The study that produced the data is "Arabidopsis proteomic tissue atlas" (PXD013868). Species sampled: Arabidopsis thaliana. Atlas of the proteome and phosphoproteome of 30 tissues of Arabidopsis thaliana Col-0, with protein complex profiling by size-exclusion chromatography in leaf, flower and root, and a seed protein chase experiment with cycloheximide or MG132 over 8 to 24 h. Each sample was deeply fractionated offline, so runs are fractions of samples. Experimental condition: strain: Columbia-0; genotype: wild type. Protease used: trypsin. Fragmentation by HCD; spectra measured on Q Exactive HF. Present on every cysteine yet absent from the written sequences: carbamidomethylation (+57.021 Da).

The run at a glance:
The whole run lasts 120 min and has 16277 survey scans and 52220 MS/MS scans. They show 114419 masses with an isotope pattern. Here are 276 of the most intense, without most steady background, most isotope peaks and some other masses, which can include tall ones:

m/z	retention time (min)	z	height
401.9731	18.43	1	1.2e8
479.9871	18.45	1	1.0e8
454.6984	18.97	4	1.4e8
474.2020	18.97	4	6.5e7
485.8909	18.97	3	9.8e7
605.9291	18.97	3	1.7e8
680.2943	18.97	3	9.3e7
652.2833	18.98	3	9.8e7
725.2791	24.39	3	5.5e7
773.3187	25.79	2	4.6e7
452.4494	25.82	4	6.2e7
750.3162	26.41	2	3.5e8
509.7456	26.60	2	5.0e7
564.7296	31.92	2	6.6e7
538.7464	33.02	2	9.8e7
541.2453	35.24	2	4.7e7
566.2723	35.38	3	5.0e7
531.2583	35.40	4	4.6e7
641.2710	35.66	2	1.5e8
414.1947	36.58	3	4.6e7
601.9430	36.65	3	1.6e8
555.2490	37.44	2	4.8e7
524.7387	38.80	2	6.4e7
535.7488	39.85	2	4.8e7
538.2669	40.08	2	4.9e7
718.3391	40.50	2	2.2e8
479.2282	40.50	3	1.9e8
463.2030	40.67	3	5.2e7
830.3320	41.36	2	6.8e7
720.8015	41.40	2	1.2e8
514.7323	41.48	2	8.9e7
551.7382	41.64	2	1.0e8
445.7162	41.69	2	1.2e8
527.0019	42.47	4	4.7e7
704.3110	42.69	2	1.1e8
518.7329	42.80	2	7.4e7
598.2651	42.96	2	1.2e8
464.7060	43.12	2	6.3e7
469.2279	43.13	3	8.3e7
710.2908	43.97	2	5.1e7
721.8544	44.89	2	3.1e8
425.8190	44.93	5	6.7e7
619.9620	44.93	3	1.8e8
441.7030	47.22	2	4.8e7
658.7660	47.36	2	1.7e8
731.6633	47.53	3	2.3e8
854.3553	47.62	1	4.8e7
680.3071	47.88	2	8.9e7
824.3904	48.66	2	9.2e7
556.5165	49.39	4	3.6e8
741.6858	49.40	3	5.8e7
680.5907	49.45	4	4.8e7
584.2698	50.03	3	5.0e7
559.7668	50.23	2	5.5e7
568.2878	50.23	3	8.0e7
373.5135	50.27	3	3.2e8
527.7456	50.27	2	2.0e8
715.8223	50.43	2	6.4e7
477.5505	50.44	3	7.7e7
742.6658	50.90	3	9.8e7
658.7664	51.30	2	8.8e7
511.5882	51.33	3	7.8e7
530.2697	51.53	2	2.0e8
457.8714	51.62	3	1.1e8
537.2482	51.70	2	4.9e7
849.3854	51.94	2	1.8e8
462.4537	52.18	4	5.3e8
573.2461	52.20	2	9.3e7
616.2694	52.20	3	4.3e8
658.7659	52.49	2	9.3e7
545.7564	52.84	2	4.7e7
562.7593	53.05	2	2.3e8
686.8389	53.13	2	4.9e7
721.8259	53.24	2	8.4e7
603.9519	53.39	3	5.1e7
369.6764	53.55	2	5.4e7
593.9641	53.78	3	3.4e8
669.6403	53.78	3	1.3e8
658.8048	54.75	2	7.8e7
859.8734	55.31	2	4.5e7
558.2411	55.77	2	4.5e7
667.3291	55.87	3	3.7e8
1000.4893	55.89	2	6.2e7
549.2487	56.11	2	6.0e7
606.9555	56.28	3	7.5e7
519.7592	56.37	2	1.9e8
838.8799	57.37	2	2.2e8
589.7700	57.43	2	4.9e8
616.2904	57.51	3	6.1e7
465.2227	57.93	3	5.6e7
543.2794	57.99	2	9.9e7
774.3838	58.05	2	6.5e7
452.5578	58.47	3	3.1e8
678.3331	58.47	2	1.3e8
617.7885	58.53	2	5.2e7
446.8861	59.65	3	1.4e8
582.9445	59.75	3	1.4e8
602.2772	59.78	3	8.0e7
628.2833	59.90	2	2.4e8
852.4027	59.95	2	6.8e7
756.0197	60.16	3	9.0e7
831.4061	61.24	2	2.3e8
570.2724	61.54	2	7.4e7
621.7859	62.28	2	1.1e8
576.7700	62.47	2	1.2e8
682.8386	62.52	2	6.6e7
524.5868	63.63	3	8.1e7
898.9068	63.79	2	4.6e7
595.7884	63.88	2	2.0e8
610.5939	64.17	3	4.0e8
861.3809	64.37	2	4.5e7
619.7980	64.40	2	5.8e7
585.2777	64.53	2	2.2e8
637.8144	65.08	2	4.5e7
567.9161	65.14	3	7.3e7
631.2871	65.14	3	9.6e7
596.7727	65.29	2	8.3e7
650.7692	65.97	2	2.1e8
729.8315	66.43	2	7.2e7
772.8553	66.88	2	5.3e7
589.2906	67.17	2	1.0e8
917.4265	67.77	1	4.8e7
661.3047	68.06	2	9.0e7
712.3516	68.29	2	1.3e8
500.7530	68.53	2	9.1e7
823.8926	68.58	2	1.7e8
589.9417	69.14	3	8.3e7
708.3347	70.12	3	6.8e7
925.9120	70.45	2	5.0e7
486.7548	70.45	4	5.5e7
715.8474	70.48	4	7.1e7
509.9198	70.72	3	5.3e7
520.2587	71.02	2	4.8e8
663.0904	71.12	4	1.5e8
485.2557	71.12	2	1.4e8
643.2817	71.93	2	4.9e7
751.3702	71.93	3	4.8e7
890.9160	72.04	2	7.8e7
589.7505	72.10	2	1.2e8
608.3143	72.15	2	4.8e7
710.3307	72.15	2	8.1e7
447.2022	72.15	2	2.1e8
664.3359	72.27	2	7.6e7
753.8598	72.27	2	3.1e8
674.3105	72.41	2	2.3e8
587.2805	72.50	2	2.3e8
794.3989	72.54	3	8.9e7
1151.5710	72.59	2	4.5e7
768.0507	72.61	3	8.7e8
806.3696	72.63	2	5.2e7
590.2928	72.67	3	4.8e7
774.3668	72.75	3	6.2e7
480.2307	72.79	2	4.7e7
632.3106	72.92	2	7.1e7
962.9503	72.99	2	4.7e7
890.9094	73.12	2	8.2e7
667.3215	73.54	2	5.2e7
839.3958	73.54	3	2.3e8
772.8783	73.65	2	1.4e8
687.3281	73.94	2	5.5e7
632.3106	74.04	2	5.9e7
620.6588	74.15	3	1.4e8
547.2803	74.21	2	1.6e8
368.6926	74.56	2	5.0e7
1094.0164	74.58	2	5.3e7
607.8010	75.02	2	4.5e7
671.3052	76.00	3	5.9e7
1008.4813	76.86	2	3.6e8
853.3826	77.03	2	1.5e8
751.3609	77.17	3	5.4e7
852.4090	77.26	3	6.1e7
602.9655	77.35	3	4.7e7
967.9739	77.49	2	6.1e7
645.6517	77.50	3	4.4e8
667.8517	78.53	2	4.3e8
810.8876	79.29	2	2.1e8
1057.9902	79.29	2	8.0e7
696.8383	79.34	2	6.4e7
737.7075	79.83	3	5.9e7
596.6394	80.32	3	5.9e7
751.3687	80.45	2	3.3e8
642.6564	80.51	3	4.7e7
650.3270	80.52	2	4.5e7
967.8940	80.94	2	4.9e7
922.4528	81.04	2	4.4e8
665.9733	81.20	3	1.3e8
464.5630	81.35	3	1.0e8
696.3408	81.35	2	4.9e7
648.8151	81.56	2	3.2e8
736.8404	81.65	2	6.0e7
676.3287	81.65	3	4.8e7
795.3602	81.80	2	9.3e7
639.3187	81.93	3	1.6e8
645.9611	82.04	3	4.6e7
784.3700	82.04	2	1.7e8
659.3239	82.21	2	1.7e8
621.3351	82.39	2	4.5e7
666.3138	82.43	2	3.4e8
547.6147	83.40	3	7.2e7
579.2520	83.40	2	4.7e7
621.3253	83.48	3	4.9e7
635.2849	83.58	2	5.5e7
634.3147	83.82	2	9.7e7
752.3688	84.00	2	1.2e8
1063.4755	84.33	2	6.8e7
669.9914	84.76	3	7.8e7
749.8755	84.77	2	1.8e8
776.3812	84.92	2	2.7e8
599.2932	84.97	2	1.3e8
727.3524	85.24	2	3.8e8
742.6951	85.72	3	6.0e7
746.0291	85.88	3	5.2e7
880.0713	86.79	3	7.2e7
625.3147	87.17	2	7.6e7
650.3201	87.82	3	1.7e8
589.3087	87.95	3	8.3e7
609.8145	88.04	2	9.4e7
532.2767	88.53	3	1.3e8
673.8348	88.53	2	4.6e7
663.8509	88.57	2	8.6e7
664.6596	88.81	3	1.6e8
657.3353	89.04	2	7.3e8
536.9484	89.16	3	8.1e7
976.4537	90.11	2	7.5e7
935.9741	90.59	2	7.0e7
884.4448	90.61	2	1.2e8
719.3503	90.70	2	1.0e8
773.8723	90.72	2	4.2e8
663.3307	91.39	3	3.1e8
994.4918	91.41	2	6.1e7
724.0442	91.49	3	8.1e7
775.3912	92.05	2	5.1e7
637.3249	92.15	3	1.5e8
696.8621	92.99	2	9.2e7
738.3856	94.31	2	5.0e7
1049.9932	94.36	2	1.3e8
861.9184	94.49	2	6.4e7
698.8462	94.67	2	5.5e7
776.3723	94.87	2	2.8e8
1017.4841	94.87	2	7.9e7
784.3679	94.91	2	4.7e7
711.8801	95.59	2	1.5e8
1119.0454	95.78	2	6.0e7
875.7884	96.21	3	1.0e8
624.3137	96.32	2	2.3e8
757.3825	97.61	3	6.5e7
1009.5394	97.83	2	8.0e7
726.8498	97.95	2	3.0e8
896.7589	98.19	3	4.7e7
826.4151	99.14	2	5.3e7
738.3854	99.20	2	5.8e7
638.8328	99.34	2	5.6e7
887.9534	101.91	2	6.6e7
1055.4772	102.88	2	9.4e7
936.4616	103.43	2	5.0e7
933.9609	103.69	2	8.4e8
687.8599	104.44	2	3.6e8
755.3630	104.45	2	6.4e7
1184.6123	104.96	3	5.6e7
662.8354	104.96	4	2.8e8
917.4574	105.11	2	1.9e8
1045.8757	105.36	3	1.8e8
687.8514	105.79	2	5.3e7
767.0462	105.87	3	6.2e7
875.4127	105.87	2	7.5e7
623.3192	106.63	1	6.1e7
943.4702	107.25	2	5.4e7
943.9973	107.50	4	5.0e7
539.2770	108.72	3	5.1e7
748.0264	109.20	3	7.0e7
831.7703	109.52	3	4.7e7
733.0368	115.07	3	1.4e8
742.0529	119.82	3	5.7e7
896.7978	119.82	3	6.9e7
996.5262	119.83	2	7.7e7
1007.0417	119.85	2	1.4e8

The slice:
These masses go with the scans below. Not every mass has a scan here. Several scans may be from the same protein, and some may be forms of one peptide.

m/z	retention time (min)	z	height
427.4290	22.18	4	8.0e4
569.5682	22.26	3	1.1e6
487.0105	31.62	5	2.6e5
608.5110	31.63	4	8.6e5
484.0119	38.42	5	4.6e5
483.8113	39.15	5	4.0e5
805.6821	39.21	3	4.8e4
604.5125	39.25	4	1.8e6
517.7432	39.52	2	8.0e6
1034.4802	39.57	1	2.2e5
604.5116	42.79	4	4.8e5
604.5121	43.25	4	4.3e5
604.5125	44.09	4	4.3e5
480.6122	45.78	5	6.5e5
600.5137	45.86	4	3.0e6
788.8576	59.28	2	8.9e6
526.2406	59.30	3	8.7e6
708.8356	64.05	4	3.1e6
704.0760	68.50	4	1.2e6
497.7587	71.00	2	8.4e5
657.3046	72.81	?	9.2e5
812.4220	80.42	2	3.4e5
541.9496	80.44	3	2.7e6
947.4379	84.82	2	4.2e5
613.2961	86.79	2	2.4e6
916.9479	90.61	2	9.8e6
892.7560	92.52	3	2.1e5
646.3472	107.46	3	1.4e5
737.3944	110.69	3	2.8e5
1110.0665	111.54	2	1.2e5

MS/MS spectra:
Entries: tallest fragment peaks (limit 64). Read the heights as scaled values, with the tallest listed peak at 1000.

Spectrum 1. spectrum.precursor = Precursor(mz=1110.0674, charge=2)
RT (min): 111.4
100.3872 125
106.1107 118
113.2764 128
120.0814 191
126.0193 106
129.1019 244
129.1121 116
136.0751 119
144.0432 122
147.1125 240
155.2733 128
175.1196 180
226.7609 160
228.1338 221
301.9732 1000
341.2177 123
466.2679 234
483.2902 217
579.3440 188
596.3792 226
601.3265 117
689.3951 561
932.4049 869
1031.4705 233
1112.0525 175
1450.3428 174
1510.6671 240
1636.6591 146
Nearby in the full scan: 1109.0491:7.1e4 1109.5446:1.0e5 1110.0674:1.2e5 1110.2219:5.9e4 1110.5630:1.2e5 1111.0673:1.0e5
Assignment: LNLAALIFANM(+15.99)VGNENTQNR
Chance of being right: 0.90
Annotated peaks:
ion	m/z
y1	175.12
y8	932.40
y9	1031.47
y13	1510.67
b2	228.13
b3	341.22
b5	483.29
b6	596.38
b5-NH3	466.27
b6-NH3	579.34
Imm-F	120.08
Imm-R	129.11

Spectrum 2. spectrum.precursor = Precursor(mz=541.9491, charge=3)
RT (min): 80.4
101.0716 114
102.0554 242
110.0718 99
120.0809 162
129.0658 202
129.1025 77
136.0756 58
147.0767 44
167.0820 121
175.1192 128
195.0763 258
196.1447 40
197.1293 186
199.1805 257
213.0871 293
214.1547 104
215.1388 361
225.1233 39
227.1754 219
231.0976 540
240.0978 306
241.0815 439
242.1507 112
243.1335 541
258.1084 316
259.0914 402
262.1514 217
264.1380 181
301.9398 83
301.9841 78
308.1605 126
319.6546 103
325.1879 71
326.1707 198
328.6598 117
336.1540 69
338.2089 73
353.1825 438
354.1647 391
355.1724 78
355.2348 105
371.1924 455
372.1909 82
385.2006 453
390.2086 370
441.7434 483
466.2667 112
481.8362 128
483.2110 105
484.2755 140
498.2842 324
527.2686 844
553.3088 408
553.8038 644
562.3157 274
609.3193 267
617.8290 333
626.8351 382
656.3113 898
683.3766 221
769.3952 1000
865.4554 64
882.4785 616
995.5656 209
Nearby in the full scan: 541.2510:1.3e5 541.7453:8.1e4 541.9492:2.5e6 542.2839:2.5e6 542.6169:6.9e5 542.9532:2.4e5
Assignment: EELEQLLLEHQSR
Chance of being right: 0.99
Annotated peaks:
ion	m/z
y1	175.12
y2	262.15
y3	390.21
y4	527.27
y4^2	264.14
y5	656.31
y5^2	328.66
y6	769.40
y6^2	385.20
y7	882.48
y7^2	441.74
y8	995.57
y8^2	498.28
y9^2	562.32
y10^2	626.84
y11^2	683.38
b2	259.09
y5-H2O^2	319.65
y7-NH3	865.46
y9-H2O^2	553.31
y9-NH3^2	553.80
b2-H2O	241.08
b3-H2O	354.16
b4-H2O	483.21
a1	102.06
a2	231.10
int. LL-CO	199.18
int. QL-CO	214.15
int. EL-CO	215.14
int. EL-H2O	225.12
int. LL	227.18
int. EQ-H2O	240.10
int. QL	242.15
int. EL	243.13
int. EQ	258.11
int. LEQ-H2O	353.18
int. QLL	355.23
int. LEQ	371.19
int. LEQL	484.28
Imm-Q	101.07
Imm-H	110.07

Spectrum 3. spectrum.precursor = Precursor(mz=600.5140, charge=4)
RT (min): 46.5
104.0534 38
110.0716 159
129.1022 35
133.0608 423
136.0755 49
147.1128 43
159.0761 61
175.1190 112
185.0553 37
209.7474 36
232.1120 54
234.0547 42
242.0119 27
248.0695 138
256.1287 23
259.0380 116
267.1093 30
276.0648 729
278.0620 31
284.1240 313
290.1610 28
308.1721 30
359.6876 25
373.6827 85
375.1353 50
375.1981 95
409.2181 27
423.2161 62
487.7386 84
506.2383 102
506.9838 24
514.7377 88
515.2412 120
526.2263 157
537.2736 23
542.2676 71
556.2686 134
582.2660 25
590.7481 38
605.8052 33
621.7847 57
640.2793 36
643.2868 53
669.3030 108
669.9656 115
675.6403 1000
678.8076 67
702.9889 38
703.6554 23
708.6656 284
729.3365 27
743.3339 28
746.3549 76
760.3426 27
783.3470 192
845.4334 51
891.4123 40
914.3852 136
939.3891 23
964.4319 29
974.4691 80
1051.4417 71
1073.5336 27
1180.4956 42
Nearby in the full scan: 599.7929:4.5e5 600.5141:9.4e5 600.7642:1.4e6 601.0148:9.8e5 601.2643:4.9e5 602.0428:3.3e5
Assignment: DCVPPREEHVEHMNYMAER
Chance of being right: 0.99
Annotated peaks:
ion	m/z
y1	175.12
y3	375.20
y4	506.24
y5	669.30
y6	783.35
y7	914.39
y8	1051.44
y8^2	526.23
y9	1180.50
y9^2	590.75
y10^2	640.28
y15^2	964.43
y15^3	643.29
y16^3	675.64
y16^4	506.98
y17^3	708.67
b2	276.06
b3	375.14
b12^2	743.33
a2	248.07
int. EH	267.11
int. PPREEH	746.35
Imm-M	104.05
Imm-H	110.07
Imm-Y	136.08

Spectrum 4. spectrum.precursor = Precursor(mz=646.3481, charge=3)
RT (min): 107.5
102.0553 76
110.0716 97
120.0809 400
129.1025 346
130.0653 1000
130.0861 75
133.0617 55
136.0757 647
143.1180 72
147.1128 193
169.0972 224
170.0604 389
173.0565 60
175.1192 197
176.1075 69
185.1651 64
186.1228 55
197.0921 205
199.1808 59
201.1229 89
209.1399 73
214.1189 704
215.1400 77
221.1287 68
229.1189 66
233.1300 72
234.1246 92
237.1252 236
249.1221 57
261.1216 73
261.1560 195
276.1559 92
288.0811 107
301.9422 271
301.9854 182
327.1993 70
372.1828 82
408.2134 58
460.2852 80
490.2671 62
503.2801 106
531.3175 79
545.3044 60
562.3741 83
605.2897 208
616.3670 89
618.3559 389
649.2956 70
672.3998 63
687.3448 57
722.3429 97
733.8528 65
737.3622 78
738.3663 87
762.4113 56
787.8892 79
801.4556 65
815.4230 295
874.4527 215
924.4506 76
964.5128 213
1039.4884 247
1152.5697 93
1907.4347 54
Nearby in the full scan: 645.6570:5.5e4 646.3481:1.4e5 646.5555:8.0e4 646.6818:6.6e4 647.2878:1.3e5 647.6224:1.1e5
Assignment: LKGIPYEYVEEILENK
Chance of being right: 0.99
Annotated peaks:
ion	m/z
y1	147.11
y2	261.16
y4	503.28
y5	616.37
y7	874.45
b7	801.46
b8	964.51
y1-H2O	129.10
y1-NH3	130.09
Imm-E	102.06
Imm-Y	136.08

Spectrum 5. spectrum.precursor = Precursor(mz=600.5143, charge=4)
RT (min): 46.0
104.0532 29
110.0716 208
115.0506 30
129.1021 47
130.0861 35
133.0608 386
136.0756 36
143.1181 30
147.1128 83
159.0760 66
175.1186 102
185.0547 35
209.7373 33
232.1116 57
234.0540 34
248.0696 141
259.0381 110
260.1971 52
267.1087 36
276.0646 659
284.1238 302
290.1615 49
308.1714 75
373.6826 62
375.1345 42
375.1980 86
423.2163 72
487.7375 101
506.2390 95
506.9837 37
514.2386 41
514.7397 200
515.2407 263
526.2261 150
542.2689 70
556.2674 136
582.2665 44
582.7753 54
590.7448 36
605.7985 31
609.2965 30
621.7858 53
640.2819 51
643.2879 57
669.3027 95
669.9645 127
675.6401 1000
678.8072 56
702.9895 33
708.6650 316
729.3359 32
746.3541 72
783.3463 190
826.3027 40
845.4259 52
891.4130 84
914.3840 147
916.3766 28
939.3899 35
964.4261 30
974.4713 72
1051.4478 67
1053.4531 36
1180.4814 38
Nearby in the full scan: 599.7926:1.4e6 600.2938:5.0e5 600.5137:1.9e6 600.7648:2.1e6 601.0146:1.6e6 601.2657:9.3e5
The same precursor as scan 3. Recurring here: scan 3's y9, y9^2, y10^2, y15^2, y15^3, y16^3, y16^4 and y17^3.
Assignment: DCVPPREEHVEHMNYMAER
Chance of being right: 0.99
Annotated peaks:
ion	m/z
y1	175.12
y3	375.20
y4	506.24
y5	669.30
y6	783.35
y7	914.38
y8	1051.45
y8^2	526.23
y9	1180.48
y9^2	590.74
y10^2	640.28
y15^2	964.43
y15^3	643.29
y16^3	675.64
y16^4	506.98
y17^3	708.67
b2	276.06
b3	375.13
a2	248.07
int. EH	267.11
int. PPREE	609.30
int. PPREEH	746.35
Imm-M	104.05
Imm-H	110.07
Imm-Y	136.08

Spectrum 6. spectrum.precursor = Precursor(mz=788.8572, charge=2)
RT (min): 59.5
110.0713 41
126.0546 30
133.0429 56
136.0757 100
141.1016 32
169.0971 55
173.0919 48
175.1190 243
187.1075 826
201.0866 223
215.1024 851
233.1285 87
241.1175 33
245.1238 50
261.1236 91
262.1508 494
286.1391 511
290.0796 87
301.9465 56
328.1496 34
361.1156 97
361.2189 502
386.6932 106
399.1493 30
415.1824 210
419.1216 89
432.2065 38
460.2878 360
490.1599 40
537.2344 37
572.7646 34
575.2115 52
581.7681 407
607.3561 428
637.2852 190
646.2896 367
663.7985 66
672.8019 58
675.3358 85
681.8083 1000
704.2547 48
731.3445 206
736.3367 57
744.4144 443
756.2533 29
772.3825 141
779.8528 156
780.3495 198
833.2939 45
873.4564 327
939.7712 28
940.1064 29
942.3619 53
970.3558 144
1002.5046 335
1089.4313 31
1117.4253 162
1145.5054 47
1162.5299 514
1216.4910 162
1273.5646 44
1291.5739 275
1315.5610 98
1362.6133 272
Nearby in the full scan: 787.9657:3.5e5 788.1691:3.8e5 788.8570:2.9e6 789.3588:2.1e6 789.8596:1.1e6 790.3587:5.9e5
Assignment: DVAECEEHFVVSR
Chance of being right: 0.99
Annotated peaks:
ion	m/z
y1	175.12
y2	262.15
y3	361.22
y4	460.29
y5	607.36
y6	744.41
y7	873.46
y8	1002.50
y9	1162.53
y9^2	581.77
y10	1291.57
y10^2	646.29
y11	1362.61
y11^2	681.81
y12^2	731.34
b2	215.10
b3	286.14
b4	415.18
b5	575.21
b6	704.25
b7	833.29
b8	970.36
b9	1117.43
b10	1216.49
b11	1315.56
y2-NH3	245.12
y9-NH3	1145.51
y9-H2O^2	572.76
y10-H2O	1273.56
y10-H2O^2	637.29
y11-H2O^2	672.80
a2	187.11
a8	942.36
a9	1089.43
precursor-H2O^2	779.85
precursor-NH3^2	780.35
int. AE-CO	173.09
int. AE	201.09
int. EC	290.08
int. AEC	361.12
int. ECE	419.12
int. AECE	490.16
Imm-H	110.07
Imm-C(cam)	133.04

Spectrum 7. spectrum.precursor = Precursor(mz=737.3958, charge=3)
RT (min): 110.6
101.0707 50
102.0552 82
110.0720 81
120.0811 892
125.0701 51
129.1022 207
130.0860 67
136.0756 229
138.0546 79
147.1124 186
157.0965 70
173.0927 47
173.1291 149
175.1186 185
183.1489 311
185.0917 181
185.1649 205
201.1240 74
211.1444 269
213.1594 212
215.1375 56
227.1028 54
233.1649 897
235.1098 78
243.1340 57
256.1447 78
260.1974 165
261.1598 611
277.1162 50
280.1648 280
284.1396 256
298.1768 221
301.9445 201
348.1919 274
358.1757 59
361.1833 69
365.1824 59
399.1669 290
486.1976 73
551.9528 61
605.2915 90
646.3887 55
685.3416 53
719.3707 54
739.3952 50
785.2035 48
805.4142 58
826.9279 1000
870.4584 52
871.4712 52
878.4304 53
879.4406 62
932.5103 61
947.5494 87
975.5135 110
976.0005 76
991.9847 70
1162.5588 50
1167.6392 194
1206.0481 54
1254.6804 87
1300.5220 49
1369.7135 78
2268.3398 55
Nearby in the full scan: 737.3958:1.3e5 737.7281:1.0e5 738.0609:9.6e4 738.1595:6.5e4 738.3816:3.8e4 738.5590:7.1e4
Assignment: LFSPLPWDSPSLSHWTVIK
Chance of being right: 0.99
Annotated peaks:
ion	m/z
y1	147.11
y2	260.20
y5	646.39
y10	1167.64
y11	1254.68
y12	1369.71
y14^2	826.93
y17^2	975.51
b2	261.16
b3	348.19
b17^2	976.00
y1-H2O	129.10
y1-NH3	130.09
a2	233.16
int. SP-CO	157.10
int. SL-CO	173.13
int. PL-CO	183.15
int. SP	185.09
int. VI-CO	185.16
int. SL	201.12
int. PL	211.14
int. VI	213.16
int. FS	235.11
int. PW-CO	256.14
int. SPL-H2O	280.16
int. PW	284.14
int. SPL	298.18
int. PWD	399.17
int. PWDS	486.20
Imm-H	110.07
Imm-F	120.08

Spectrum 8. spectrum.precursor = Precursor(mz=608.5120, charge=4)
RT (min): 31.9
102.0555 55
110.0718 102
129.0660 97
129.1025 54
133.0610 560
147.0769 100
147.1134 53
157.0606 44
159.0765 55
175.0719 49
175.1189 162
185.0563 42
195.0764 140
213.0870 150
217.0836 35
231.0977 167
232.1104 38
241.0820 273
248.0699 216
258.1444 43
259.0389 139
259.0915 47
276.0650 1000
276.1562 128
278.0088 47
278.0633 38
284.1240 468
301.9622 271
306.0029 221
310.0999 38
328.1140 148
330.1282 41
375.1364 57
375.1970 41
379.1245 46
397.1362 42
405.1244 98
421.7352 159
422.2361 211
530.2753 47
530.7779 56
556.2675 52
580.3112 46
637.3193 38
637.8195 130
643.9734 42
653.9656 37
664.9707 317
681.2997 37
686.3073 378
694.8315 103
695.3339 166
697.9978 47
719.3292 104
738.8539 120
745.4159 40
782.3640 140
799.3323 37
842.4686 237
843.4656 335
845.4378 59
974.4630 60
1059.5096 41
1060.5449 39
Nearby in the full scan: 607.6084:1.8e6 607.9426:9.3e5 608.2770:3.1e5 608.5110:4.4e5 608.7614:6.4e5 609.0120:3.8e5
Against scan 5, this peptide measures about 31.99 Da heavier. Recurring here: scan 5's b2, b3, y1 and y3. Shifted by that mass, divided by the ion's charge: scan 5's y15^3 to 653.97, y16^3 to 686.31, y17^3 to 719.33.
Assignment: DCVPPREEHVEHM(+15.99)NYM(+15.99)AER
Chance of being right: 0.90
Annotated peaks:
ion	m/z
y1	175.12
y3	375.20
y6	799.33
y15^3	653.97
y16^3	686.31
y17^3	719.33
b2	276.07
b3	375.14
a2	248.07
Imm-E	102.06
Imm-H	110.07

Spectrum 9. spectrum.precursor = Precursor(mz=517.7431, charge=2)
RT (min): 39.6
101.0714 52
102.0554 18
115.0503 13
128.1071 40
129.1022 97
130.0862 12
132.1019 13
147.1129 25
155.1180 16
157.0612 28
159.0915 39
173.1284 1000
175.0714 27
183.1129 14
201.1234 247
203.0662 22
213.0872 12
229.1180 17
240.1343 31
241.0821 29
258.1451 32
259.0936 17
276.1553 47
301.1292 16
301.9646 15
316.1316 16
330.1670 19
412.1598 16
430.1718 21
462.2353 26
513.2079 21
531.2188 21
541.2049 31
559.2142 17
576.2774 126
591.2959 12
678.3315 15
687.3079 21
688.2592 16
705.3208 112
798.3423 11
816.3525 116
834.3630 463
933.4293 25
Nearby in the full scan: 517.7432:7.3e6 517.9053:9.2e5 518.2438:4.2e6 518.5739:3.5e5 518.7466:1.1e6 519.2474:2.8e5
Assignment: TVEEGGWEK
Chance of being right: 0.99
Annotated peaks:
ion	m/z
y1	147.11
y2	276.16
y3	462.24
y5	576.28
y6	705.32
y7	834.36
y8	933.43
b2	201.12
b3	330.17
y1-H2O	129.10
y1-NH3	130.09
y2-H2O	258.15
y6-H2O	687.31
y7-H2O	816.35
b2-H2O	183.11
a2	173.13
int. GG	115.05
int. VE	229.12
int. EE-H2O	241.08
int. EE	259.09
int. GGW	301.13
int. WE	316.13
int. EGGW	430.17
Imm-E	102.06
Imm-W	159.09

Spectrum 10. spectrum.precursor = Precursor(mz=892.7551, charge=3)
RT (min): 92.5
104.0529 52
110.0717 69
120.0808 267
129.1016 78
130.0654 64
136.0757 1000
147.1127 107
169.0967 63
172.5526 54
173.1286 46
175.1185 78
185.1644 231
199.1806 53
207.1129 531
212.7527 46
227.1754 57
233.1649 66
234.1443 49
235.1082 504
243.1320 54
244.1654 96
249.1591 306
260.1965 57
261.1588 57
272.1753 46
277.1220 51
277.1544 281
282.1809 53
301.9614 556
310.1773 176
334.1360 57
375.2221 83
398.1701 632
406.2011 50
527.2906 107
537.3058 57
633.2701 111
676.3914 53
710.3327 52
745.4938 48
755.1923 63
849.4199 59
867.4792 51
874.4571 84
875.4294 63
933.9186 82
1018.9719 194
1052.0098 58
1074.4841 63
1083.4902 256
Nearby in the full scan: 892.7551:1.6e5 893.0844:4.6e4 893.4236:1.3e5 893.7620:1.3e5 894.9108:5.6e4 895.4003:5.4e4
Assignment: SFYIEGLNLM(+15.99)AHNLCSGTDNIYK
Chance of being right: 0.90
Annotated peaks:
ion	m/z
y1	147.11
y2	310.18
y4	537.31
y18^2	1018.97
y19^2	1083.49
b2	235.11
b3	398.17
b16^2	933.92
y1-H2O	129.10
y19-H2O^2	1074.48
a2	207.11
int. IE	243.13
int. YI-CO	249.16
int. YI	277.15
Imm-M	104.05
Imm-H	110.07
Imm-F	120.08
Imm-Y	136.08

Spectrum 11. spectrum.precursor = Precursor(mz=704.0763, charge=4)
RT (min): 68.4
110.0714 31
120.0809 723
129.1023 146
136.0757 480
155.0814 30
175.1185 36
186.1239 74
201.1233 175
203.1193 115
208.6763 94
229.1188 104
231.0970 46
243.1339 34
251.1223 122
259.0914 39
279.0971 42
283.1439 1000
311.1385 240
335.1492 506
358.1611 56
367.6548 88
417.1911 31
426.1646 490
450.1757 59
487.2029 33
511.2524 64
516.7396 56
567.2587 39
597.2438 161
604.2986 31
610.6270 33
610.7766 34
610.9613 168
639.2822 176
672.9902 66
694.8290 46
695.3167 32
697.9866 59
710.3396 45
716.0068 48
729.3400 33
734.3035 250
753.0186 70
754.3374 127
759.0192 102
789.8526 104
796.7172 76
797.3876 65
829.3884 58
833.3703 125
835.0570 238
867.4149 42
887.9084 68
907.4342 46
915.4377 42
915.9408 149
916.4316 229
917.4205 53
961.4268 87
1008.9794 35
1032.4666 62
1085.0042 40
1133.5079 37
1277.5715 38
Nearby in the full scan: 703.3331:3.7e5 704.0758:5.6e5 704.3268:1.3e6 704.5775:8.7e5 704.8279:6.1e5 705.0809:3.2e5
Assignment: FYDIEEGKGPVATEGSTAQVHFDCR
Chance of being right: 0.99
Annotated peaks:
ion	m/z
y1	175.12
y2	335.15
y3	450.18
y4	597.24
y5	734.30
y5^2	367.65
y6	833.37
y6^2	417.19
y7	961.43
y8	1032.47
y8^2	516.74
y9	1133.51
y9^2	567.26
y10^2	610.78
y11	1277.57
y11^2	639.28
y13^2	754.34
y14^2	789.85
y16^2	887.91
y17^2	916.43
y19^2	1008.98
y19^3	672.99
y20^3	716.01
y21^3	759.02
y22^3	796.72
y23^3	835.06
b2	311.14
b3	426.16
a2	283.14
int. GP	155.08
int. GK	186.12
int. DI-CO	201.12
int. DI	229.12
int. TE	231.10
int. IE	243.13
int. EE	259.09
int. YD	279.10
int. DIE	358.16
int. DIEE	487.20
Imm-H	110.07
Imm-F	120.08
Imm-Y	136.08

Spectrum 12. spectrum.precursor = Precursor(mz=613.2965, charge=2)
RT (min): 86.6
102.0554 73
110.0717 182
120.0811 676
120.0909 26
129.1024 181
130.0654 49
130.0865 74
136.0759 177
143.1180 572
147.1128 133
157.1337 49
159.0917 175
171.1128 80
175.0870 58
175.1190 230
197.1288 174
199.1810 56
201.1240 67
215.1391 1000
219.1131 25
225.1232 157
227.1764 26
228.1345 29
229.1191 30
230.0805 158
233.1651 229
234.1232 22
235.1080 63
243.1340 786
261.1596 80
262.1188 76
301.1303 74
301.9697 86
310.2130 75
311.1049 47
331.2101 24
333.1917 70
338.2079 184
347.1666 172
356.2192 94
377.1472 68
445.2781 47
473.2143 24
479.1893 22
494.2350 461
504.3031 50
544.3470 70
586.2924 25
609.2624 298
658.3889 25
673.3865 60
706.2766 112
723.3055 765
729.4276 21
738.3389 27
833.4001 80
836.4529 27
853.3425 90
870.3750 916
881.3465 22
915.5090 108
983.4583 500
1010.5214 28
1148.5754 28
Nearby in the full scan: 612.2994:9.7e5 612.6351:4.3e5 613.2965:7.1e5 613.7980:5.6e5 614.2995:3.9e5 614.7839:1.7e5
Assignment: ELLFNDFGDR
Chance of being right: 0.99
Annotated peaks:
ion	m/z
y1	175.12
y3	347.17
y4	494.24
y5	609.26
y6	723.31
y7	870.38
y8	983.46
b2	243.13
b3	356.22
y6-NH3	706.28
y7-NH3	853.34
b2-H2O	225.12
b3-H2O	338.21
a1	102.06
a2	215.14
int. LL-CO	199.18
int. LL	227.18
int. LF-CO	233.17
int. FN-CO	234.12
int. LF	261.16
int. FN	262.12
int. FND	377.15
Imm-F	120.08

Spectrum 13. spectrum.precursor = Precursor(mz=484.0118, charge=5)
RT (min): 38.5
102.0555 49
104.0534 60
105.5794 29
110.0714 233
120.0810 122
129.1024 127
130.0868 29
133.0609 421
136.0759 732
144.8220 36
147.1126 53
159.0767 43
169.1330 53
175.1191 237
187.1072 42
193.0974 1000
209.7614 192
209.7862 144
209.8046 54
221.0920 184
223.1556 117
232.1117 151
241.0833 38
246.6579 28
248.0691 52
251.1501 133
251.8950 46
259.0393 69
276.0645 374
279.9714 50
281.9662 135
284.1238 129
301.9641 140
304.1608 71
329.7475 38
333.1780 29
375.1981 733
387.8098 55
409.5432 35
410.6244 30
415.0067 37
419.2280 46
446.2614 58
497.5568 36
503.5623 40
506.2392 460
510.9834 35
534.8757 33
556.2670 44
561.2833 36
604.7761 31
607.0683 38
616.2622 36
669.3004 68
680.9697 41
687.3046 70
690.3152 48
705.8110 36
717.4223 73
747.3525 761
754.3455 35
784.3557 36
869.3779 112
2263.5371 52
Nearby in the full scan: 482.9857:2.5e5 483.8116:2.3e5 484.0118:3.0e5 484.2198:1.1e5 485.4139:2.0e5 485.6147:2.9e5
Assignment: DCVPPREEHVEHM(+15.99)NYMAER selected as M+1
Chance of being right: 0.85
Annotated peaks:
ion	m/z
y1	175.12
y2	304.16
y3	375.20
y4	506.24
y5	669.30
y16^3	680.97
b2	276.06
a2	248.07
Imm-E	102.06
Imm-M	104.05
Imm-H	110.07
Imm-Y	136.08

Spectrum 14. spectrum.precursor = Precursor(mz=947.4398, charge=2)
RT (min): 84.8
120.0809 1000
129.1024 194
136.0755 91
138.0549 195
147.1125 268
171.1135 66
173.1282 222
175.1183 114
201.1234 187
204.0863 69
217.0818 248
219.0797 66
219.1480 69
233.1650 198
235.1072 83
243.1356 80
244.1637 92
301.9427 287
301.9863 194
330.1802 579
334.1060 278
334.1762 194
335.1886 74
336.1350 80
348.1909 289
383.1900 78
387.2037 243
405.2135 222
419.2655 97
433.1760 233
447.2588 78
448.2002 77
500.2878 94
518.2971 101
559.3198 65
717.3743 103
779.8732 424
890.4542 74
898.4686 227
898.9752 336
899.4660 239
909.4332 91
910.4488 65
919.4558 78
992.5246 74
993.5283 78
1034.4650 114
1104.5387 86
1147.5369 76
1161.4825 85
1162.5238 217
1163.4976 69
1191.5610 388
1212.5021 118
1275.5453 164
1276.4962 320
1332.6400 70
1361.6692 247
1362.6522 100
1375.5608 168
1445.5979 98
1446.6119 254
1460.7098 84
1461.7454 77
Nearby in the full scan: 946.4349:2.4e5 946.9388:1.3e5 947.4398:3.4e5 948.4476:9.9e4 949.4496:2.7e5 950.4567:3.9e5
Assignment: MGFPEGLNEASSDGDVLR
Chance of being right: 0.90
Annotated peaks:
ion	m/z
y1	175.12
y5	559.32
y9	919.46
y11	1162.52
y13	1332.64
y15^2	779.87
b3	336.14
b14-NH3	1375.56
Imm-F	120.08

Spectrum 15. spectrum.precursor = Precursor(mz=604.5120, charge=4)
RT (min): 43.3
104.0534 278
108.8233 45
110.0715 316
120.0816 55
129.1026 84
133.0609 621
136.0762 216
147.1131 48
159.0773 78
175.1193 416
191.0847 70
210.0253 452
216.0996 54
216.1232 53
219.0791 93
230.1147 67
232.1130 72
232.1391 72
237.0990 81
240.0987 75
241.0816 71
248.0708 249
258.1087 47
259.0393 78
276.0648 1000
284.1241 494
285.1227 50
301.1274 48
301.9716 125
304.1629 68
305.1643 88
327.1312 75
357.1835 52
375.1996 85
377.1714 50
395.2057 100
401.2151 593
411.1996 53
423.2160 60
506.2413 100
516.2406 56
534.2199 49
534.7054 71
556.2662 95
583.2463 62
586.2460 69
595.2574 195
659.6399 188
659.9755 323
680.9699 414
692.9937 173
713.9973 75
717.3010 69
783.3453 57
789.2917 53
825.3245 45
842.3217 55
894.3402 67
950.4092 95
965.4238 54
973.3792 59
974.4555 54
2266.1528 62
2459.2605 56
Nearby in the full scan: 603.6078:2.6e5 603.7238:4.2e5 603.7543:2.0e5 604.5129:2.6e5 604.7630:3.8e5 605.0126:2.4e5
Compared with scan 8, the neutral mass is about 16.00 Da lighter. Shared peaks include that scan's b2, y1 and y3. Moved by the same mass, divided by the ion's charge: scan 8's y6 to 783.35, y16^3 to 680.97, y17^3 to 714.00.
Assignment: DCVPPREEHVEHM(+15.99)NYMAER
Chance of being right: 0.90
Annotated peaks:
ion	m/z
y1	175.12
y2	304.16
y3	375.20
y4	506.24
y6	783.35
y8^2	534.22
y16^3	680.97
y17^3	714.00
b2	276.06
y3-H2O	357.18
b8-H2O	965.42
a2	248.07
Imm-M	104.05
Imm-H	110.07
Imm-Y	136.08

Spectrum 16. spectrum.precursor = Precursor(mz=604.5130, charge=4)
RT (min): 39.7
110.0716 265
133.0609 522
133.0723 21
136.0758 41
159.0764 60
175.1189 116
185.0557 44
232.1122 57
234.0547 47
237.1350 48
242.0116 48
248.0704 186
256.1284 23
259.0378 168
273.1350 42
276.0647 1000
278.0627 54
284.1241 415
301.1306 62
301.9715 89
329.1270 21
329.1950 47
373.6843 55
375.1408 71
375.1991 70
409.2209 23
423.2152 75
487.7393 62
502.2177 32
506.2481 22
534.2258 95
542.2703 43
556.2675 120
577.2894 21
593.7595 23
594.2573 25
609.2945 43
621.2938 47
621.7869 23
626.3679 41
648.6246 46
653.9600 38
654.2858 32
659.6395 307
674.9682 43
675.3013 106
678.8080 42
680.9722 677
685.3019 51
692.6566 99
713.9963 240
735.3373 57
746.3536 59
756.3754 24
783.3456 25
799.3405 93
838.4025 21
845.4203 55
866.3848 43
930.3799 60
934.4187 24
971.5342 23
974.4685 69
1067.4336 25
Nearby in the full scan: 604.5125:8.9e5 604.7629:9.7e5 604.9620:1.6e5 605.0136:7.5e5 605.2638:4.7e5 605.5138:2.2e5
The same precursor as scan 15, but 4 min earlier. A modification may sit on another residue here, which would move the fragments between the two sites. Recurring here: scan 15's b2, y1, y3, y8^2, y16^3 and y17^3.
Assignment: DCVPPREEHVEHMNYM(+15.99)AER
Chance of being right: 0.95
Could also be: DCVPPREEHVEHM(+15.99)NYMAER [0.05]
Too few site-determining ions to place the modification firmly.
Annotated peaks for the first candidate:
ion	m/z
y1	175.12
y3	375.20
y5	685.30
y6	799.34
y7	930.38
y8	1067.43
y8^2	534.23
y15^3	648.62
y16^3	680.97
y17^3	714.00
b2	276.06
y6-CH4SO	735.34
y7-CH4SO	866.38
a2	248.07
int. HV	237.14
int. PPREEH	746.35
Imm-H	110.07
Imm-Y	136.08

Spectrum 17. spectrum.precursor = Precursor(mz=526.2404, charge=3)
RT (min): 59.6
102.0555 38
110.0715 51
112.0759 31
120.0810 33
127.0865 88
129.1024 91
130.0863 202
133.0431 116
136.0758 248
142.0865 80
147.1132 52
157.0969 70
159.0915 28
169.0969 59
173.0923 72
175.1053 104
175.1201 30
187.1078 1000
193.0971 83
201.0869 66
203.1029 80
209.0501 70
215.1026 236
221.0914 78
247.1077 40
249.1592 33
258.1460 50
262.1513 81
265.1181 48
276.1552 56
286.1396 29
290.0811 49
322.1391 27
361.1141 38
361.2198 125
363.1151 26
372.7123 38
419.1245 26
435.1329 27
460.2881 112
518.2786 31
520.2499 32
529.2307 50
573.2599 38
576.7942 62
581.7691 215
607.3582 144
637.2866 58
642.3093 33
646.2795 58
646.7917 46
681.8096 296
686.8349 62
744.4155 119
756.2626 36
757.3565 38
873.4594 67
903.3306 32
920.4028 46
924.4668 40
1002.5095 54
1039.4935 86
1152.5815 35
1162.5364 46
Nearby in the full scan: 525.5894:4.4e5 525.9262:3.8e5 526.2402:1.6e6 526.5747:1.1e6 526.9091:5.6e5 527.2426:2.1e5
The same neutral mass as scan 6, at another charge and at about the same time. Recurring here: scan 6's y4, y5, y6, y7, y8, y9, y9^2 and y11^2.
Assignment: DVAECEEHFVVSR
Chance of being right: 0.99
Annotated peaks:
ion	m/z
y1	175.12
y2	262.15
y3	361.22
y4	460.29
y5	607.36
y6	744.42
y6^2	372.71
y7	873.46
y8	1002.51
y9	1162.54
y9^2	581.77
y11^2	681.81
b2	215.10
b3	286.14
y9-NH3^2	573.26
y10-H2O^2	637.29
a2	187.11
a3	258.15
int. AE-CO	173.09
int. AE	201.09
int. EC	290.08
int. ECE	419.12
Imm-E	102.06
Imm-H	110.07
Imm-F	120.08
Imm-C(cam)	133.04

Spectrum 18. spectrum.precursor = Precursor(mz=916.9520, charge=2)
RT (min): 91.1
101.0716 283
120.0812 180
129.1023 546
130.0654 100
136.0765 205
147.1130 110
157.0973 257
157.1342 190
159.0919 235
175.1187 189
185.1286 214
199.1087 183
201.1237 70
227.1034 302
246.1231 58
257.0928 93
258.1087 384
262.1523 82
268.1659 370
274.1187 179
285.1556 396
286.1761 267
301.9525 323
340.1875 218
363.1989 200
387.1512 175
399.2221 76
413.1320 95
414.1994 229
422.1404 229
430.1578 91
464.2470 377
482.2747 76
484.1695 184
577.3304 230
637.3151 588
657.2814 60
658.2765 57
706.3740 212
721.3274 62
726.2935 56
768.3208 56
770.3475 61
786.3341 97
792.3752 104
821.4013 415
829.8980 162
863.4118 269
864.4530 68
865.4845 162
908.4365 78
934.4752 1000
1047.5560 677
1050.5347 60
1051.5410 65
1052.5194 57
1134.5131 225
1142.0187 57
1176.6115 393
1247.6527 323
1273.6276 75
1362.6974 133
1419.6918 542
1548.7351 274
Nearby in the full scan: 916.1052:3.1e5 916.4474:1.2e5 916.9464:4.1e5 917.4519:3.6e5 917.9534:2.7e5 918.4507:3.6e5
Assignment: GVQEGDAEILDELTTSR
Chance of being right: 0.99
Annotated peaks:
ion	m/z
y1	175.12
y2	262.15
y3	363.20
y4	464.25
y5	577.33
y6	706.37
y7	821.40
y8	934.48
y9	1047.56
y10	1176.61
y11	1247.65
y13	1419.69
y14	1548.74
b2	157.10
b3	285.16
b4	414.20
b7	657.28
b8	786.33
y15-H2O^2	829.90
b8-H2O	768.32
a2	129.10
precursor-NH3^2	908.44
int. QE	258.11
int. QEGD	430.16
Imm-Q	101.07

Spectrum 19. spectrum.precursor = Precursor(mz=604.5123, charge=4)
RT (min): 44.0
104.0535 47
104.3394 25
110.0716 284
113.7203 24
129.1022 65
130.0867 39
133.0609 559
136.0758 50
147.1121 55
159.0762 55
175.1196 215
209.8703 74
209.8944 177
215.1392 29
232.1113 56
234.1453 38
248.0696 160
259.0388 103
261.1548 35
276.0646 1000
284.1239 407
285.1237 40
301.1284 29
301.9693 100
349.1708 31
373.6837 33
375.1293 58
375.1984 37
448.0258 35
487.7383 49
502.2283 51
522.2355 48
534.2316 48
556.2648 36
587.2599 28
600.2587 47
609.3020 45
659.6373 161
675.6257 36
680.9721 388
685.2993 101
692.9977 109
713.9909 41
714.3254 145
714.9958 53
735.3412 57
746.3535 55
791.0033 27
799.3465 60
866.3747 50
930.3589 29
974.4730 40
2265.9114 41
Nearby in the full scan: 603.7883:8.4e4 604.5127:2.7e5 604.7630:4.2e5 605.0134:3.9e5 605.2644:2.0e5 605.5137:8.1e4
The same precursor as scan 15. A modification may sit on another residue here, which would move the fragments between the two sites. The peaks in common include scan 15's b2, y1, y3, y8^2, y16^3 and y17^3.
Assignment: DCVPPREEHVEHMNYM(+15.99)AER
Chance of being right: 0.90
Annotated peaks:
ion	m/z
y1	175.12
y3	375.20
y4	522.24
y5	685.30
y6	799.35
y8^2	534.23
y16^3	680.97
y17^3	713.99
b2	276.06
b3	375.13
y6-CH4SO	735.34
y8-CH4SO^2	502.23
a2	248.07
precursor-NH3^4	600.26
int. PPREE	609.30
Imm-M	104.05
Imm-H	110.07
Imm-Y	136.08

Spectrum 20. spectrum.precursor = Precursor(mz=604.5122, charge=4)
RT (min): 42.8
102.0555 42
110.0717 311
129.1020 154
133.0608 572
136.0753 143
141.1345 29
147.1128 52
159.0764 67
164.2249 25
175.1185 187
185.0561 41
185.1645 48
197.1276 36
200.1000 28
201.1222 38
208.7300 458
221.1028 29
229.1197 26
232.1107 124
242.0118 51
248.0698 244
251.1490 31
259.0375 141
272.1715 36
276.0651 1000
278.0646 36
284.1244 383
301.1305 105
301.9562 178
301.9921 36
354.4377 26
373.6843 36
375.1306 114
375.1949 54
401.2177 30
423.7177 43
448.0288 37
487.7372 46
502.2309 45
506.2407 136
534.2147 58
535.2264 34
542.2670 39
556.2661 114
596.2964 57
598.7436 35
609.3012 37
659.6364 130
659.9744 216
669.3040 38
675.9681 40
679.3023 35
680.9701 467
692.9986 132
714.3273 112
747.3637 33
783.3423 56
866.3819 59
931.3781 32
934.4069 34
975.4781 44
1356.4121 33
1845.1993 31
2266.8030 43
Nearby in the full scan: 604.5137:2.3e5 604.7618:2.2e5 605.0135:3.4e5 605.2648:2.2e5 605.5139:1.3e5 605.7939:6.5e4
Same precursor as scan 19. A modification may sit on another residue here, which would move the fragments between the two sites. Shared peaks include that scan's b2, b3, y1, y3 and y16^3.
Assignment: DCVPPREEHVEHM(+15.99)NYMAER
Chance of being right: 0.99
Annotated peaks:
ion	m/z
y1	175.12
y3	375.19
y4	506.24
y5	669.30
y6	783.34
y8^2	534.21
y9^2	598.74
y16^3	680.97
b2	276.07
b3	375.13
y7-CH4SO	866.38
a2	248.07
int. PPREE	609.30
Imm-E	102.06
Imm-H	110.07
Imm-Y	136.08

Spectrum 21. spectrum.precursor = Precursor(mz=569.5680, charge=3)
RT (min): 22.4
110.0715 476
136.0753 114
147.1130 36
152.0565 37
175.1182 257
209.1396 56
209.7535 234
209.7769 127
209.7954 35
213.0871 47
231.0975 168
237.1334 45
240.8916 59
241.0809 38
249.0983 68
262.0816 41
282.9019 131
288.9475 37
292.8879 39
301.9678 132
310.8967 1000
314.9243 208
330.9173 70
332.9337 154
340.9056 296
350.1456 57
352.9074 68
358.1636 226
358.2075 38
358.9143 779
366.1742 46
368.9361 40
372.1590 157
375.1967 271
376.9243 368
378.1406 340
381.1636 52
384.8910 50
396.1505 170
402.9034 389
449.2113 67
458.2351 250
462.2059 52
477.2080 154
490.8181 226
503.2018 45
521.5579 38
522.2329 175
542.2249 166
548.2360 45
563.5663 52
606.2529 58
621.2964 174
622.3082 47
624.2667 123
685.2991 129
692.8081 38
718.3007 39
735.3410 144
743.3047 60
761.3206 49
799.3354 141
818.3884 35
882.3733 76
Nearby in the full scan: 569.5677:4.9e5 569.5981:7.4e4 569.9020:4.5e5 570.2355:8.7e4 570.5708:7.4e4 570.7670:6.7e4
Relative to scan 19, the neutral mass is about 708.34 Da lighter. Recurring here: that scan's y1, y3, y4, y5 and y6.
Assignment: EEHVEHM(+15.99)NYM(+15.99)AER
Chance of being right: 0.99
Annotated peaks:
ion	m/z
y1	175.12
y3	375.20
y4	522.23
y5	685.30
y6	799.34
y8^2	542.22
b3	396.15
b5	624.27
b6	761.32
b6^2	381.16
y4-CH4SO	458.24
y5-CH4SO	621.30
y6-CH4SO	735.34
y7-CH4SO	882.37
b2-H2O	241.08
b3-H2O	378.14
b4-H2O	477.21
b5-H2O	606.25
b6-H2O	743.30
b6-H2O^2	372.16
a2	231.10
precursor-CH4SO^3	548.24
precursor-H2O^3	563.57
int. EHV	366.17
Imm-H	110.07
Imm-Y	136.08

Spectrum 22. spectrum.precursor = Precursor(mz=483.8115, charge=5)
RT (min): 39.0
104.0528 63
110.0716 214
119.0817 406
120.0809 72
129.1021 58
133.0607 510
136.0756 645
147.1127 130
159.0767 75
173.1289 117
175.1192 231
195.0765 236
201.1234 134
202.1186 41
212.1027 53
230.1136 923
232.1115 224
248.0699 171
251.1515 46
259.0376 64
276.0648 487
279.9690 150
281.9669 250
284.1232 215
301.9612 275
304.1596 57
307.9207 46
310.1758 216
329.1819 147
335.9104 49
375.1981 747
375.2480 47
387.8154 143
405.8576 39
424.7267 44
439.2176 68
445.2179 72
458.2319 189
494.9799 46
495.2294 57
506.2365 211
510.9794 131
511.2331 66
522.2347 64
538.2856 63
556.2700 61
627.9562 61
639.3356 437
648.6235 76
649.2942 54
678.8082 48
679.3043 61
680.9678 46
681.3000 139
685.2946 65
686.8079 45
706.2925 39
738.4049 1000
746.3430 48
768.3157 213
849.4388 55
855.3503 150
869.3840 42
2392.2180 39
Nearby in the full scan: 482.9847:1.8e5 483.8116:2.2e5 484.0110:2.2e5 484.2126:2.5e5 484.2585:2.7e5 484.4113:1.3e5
The same neutral mass as scan 19, in a different charge state, but 5 min earlier. Recurring here: that scan's b2, y1, y3, y4, y5 and y16^3.
Assignment: DCVPPREEHVEHMNYM(+15.99)AER
Chance of being right: 0.75
Could also be: DCVPPREEHVEHM(+15.99)NYMAER [0.10]
Too few site-determining ions to place the modification firmly.
Annotated peaks for the first candidate:
ion	m/z
y1	175.12
y2	304.16
y3	375.20
y4	522.23
y5	685.29
y15^3	648.62
y16^3	680.97
b2	276.06
y4-CH4SO	458.23
a2	248.07
Imm-M	104.05
Imm-H	110.07
Imm-Y	136.08

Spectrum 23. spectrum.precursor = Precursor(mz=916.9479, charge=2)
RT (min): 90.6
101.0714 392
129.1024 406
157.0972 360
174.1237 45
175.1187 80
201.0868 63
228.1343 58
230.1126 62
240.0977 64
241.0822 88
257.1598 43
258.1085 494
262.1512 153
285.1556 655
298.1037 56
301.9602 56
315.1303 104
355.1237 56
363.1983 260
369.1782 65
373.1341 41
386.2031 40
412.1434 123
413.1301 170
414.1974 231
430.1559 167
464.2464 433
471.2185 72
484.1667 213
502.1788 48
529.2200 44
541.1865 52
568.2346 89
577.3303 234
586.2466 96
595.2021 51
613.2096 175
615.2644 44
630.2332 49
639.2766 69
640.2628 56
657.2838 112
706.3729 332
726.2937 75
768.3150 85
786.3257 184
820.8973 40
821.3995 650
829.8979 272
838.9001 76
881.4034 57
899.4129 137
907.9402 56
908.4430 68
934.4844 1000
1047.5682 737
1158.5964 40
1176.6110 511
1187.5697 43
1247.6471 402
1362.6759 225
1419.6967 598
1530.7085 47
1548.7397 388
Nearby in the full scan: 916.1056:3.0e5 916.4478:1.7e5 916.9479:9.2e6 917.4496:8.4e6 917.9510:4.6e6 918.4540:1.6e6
Same precursor as scan 18. Shared peaks include that scan's y6, y7, y8, y9, y10, y11, y13 and y14.
Assignment: GVQEGDAEILDELTTSR
Chance of being right: 0.99
Annotated peaks:
ion	m/z
y1	175.12
y2	262.15
y3	363.20
y4	464.25
y5	577.33
y6	706.37
y7	821.40
y8	934.48
y9	1047.57
y10	1176.61
y11	1247.65
y12	1362.68
y13	1419.70
y14	1548.74
y15^2	838.90
b2	157.10
b3	285.16
b4	414.20
b5	471.22
b6	586.25
b7	657.28
b8	786.33
b9	899.41
y10-H2O	1158.60
y15-H2O^2	829.90
b6-H2O	568.23
b7-H2O	639.28
b7-NH3	640.26
b8-H2O	768.32
b9-H2O	881.40
a2	129.10
a3	257.16
a4	386.20
precursor-H2O^2	907.94
int. AE	201.09
int. VQ	228.13
int. QE-CO	230.11
int. QE-H2O	240.10
int. QE	258.11
int. QEG	315.13
int. EGDA	373.13
int. QEGD	430.16
Imm-Q	101.07
precursor-H2O^2 isotope	908.44

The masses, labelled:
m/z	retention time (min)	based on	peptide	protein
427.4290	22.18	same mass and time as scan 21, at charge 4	EEHVEHM(+15.99)NYM(+15.99)AER	GSTU5
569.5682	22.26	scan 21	EEHVEHM(+15.99)NYM(+15.99)AER	GSTU5
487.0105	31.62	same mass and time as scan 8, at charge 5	DCVPPREEHVEHM(+15.99)NYM(+15.99)AER	GSTU5
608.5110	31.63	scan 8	DCVPPREEHVEHM(+15.99)NYM(+15.99)AER	GSTU5
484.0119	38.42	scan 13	DCVPPREEHVEHM(+15.99)NYMAER selected as M+1	GSTU5
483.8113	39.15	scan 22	DCVPPREEHVEHMNYM(+15.99)AER (site uncertain)	GSTU5
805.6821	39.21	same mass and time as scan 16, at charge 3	DCVPPREEHVEHMNYM(+15.99)AER (site uncertain)	GSTU5
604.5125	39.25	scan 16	DCVPPREEHVEHMNYM(+15.99)AER (site uncertain)	GSTU5
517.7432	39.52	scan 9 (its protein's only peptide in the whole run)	TVEEGGWEK	HOL1 (rests on one peptide)
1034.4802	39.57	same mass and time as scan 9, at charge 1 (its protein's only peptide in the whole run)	TVEEGGWEK	HOL1 (rests on one peptide)
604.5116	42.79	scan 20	DCVPPREEHVEHM(+15.99)NYMAER	GSTU5
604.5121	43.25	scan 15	DCVPPREEHVEHM(+15.99)NYMAER	GSTU5
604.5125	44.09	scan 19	DCVPPREEHVEHMNYM(+15.99)AER	GSTU5
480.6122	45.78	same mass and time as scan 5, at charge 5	DCVPPREEHVEHMNYMAER	GSTU5
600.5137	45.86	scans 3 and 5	DCVPPREEHVEHMNYMAER	GSTU5
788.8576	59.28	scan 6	DVAECEEHFVVSR	ECA1
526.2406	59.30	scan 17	DVAECEEHFVVSR	ECA1
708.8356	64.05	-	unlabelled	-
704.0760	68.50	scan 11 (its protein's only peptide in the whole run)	FYDIEEGKGPVATEGSTAQVHFDCR	FKBP18 (rests on one peptide)
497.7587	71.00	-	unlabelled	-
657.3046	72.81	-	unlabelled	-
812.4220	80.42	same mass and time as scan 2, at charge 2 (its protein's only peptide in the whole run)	EELEQLLLEHQSR	At4g33625 (Q8GXK1) (rests on one peptide)
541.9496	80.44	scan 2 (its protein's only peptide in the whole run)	EELEQLLLEHQSR	At4g33625 (Q8GXK1) (rests on one peptide)
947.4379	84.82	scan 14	MGFPEGLNEASSDGDVLR	ECA1
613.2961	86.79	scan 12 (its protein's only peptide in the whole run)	ELLFNDFGDR	At1g02270 (rests on one peptide)
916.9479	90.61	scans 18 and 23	GVQEGDAEILDELTTSR	BOR4
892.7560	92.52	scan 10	SFYIEGLNLM(+15.99)AHNLCSGTDNIYK	TWD40-1
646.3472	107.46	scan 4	LKGIPYEYVEEILENK	GSTU5
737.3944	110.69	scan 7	LFSPLPWDSPSLSHWTVIK	BOR4
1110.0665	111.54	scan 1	LNLAALIFANM(+15.99)VGNENTQNR	TWD40-1

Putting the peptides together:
- Scans 1 and 10: 2 peptides of Transducin/WD40 repeat-like superfamily protein (TWD40-1, F4J0P2). These scans cover residues 328-347 and 473-495 of its 1614 residues.
- Scans 3, 4, 5, 8, 13, 15, 16, 19, 20, 21 and 22: 3 peptides of Glutathione S-transferase U5 (GSTU5, P46421). These scans cover residues 27-42 and 202-220 of its 224 residues.
- Scans 6, 14 and 17: 2 peptides of Calcium-transporting ATPase 1, endoplasmic reticulum-type (ECA1, P92939). These scans cover residues 30-42 and 477-494 of its 1061 residues.
- Scans 7, 18 and 23: 2 peptides of Boron transporter 4 (BOR4, Q9XI23). These scans cover residues 271-289 and 631-647 of its 683 residues.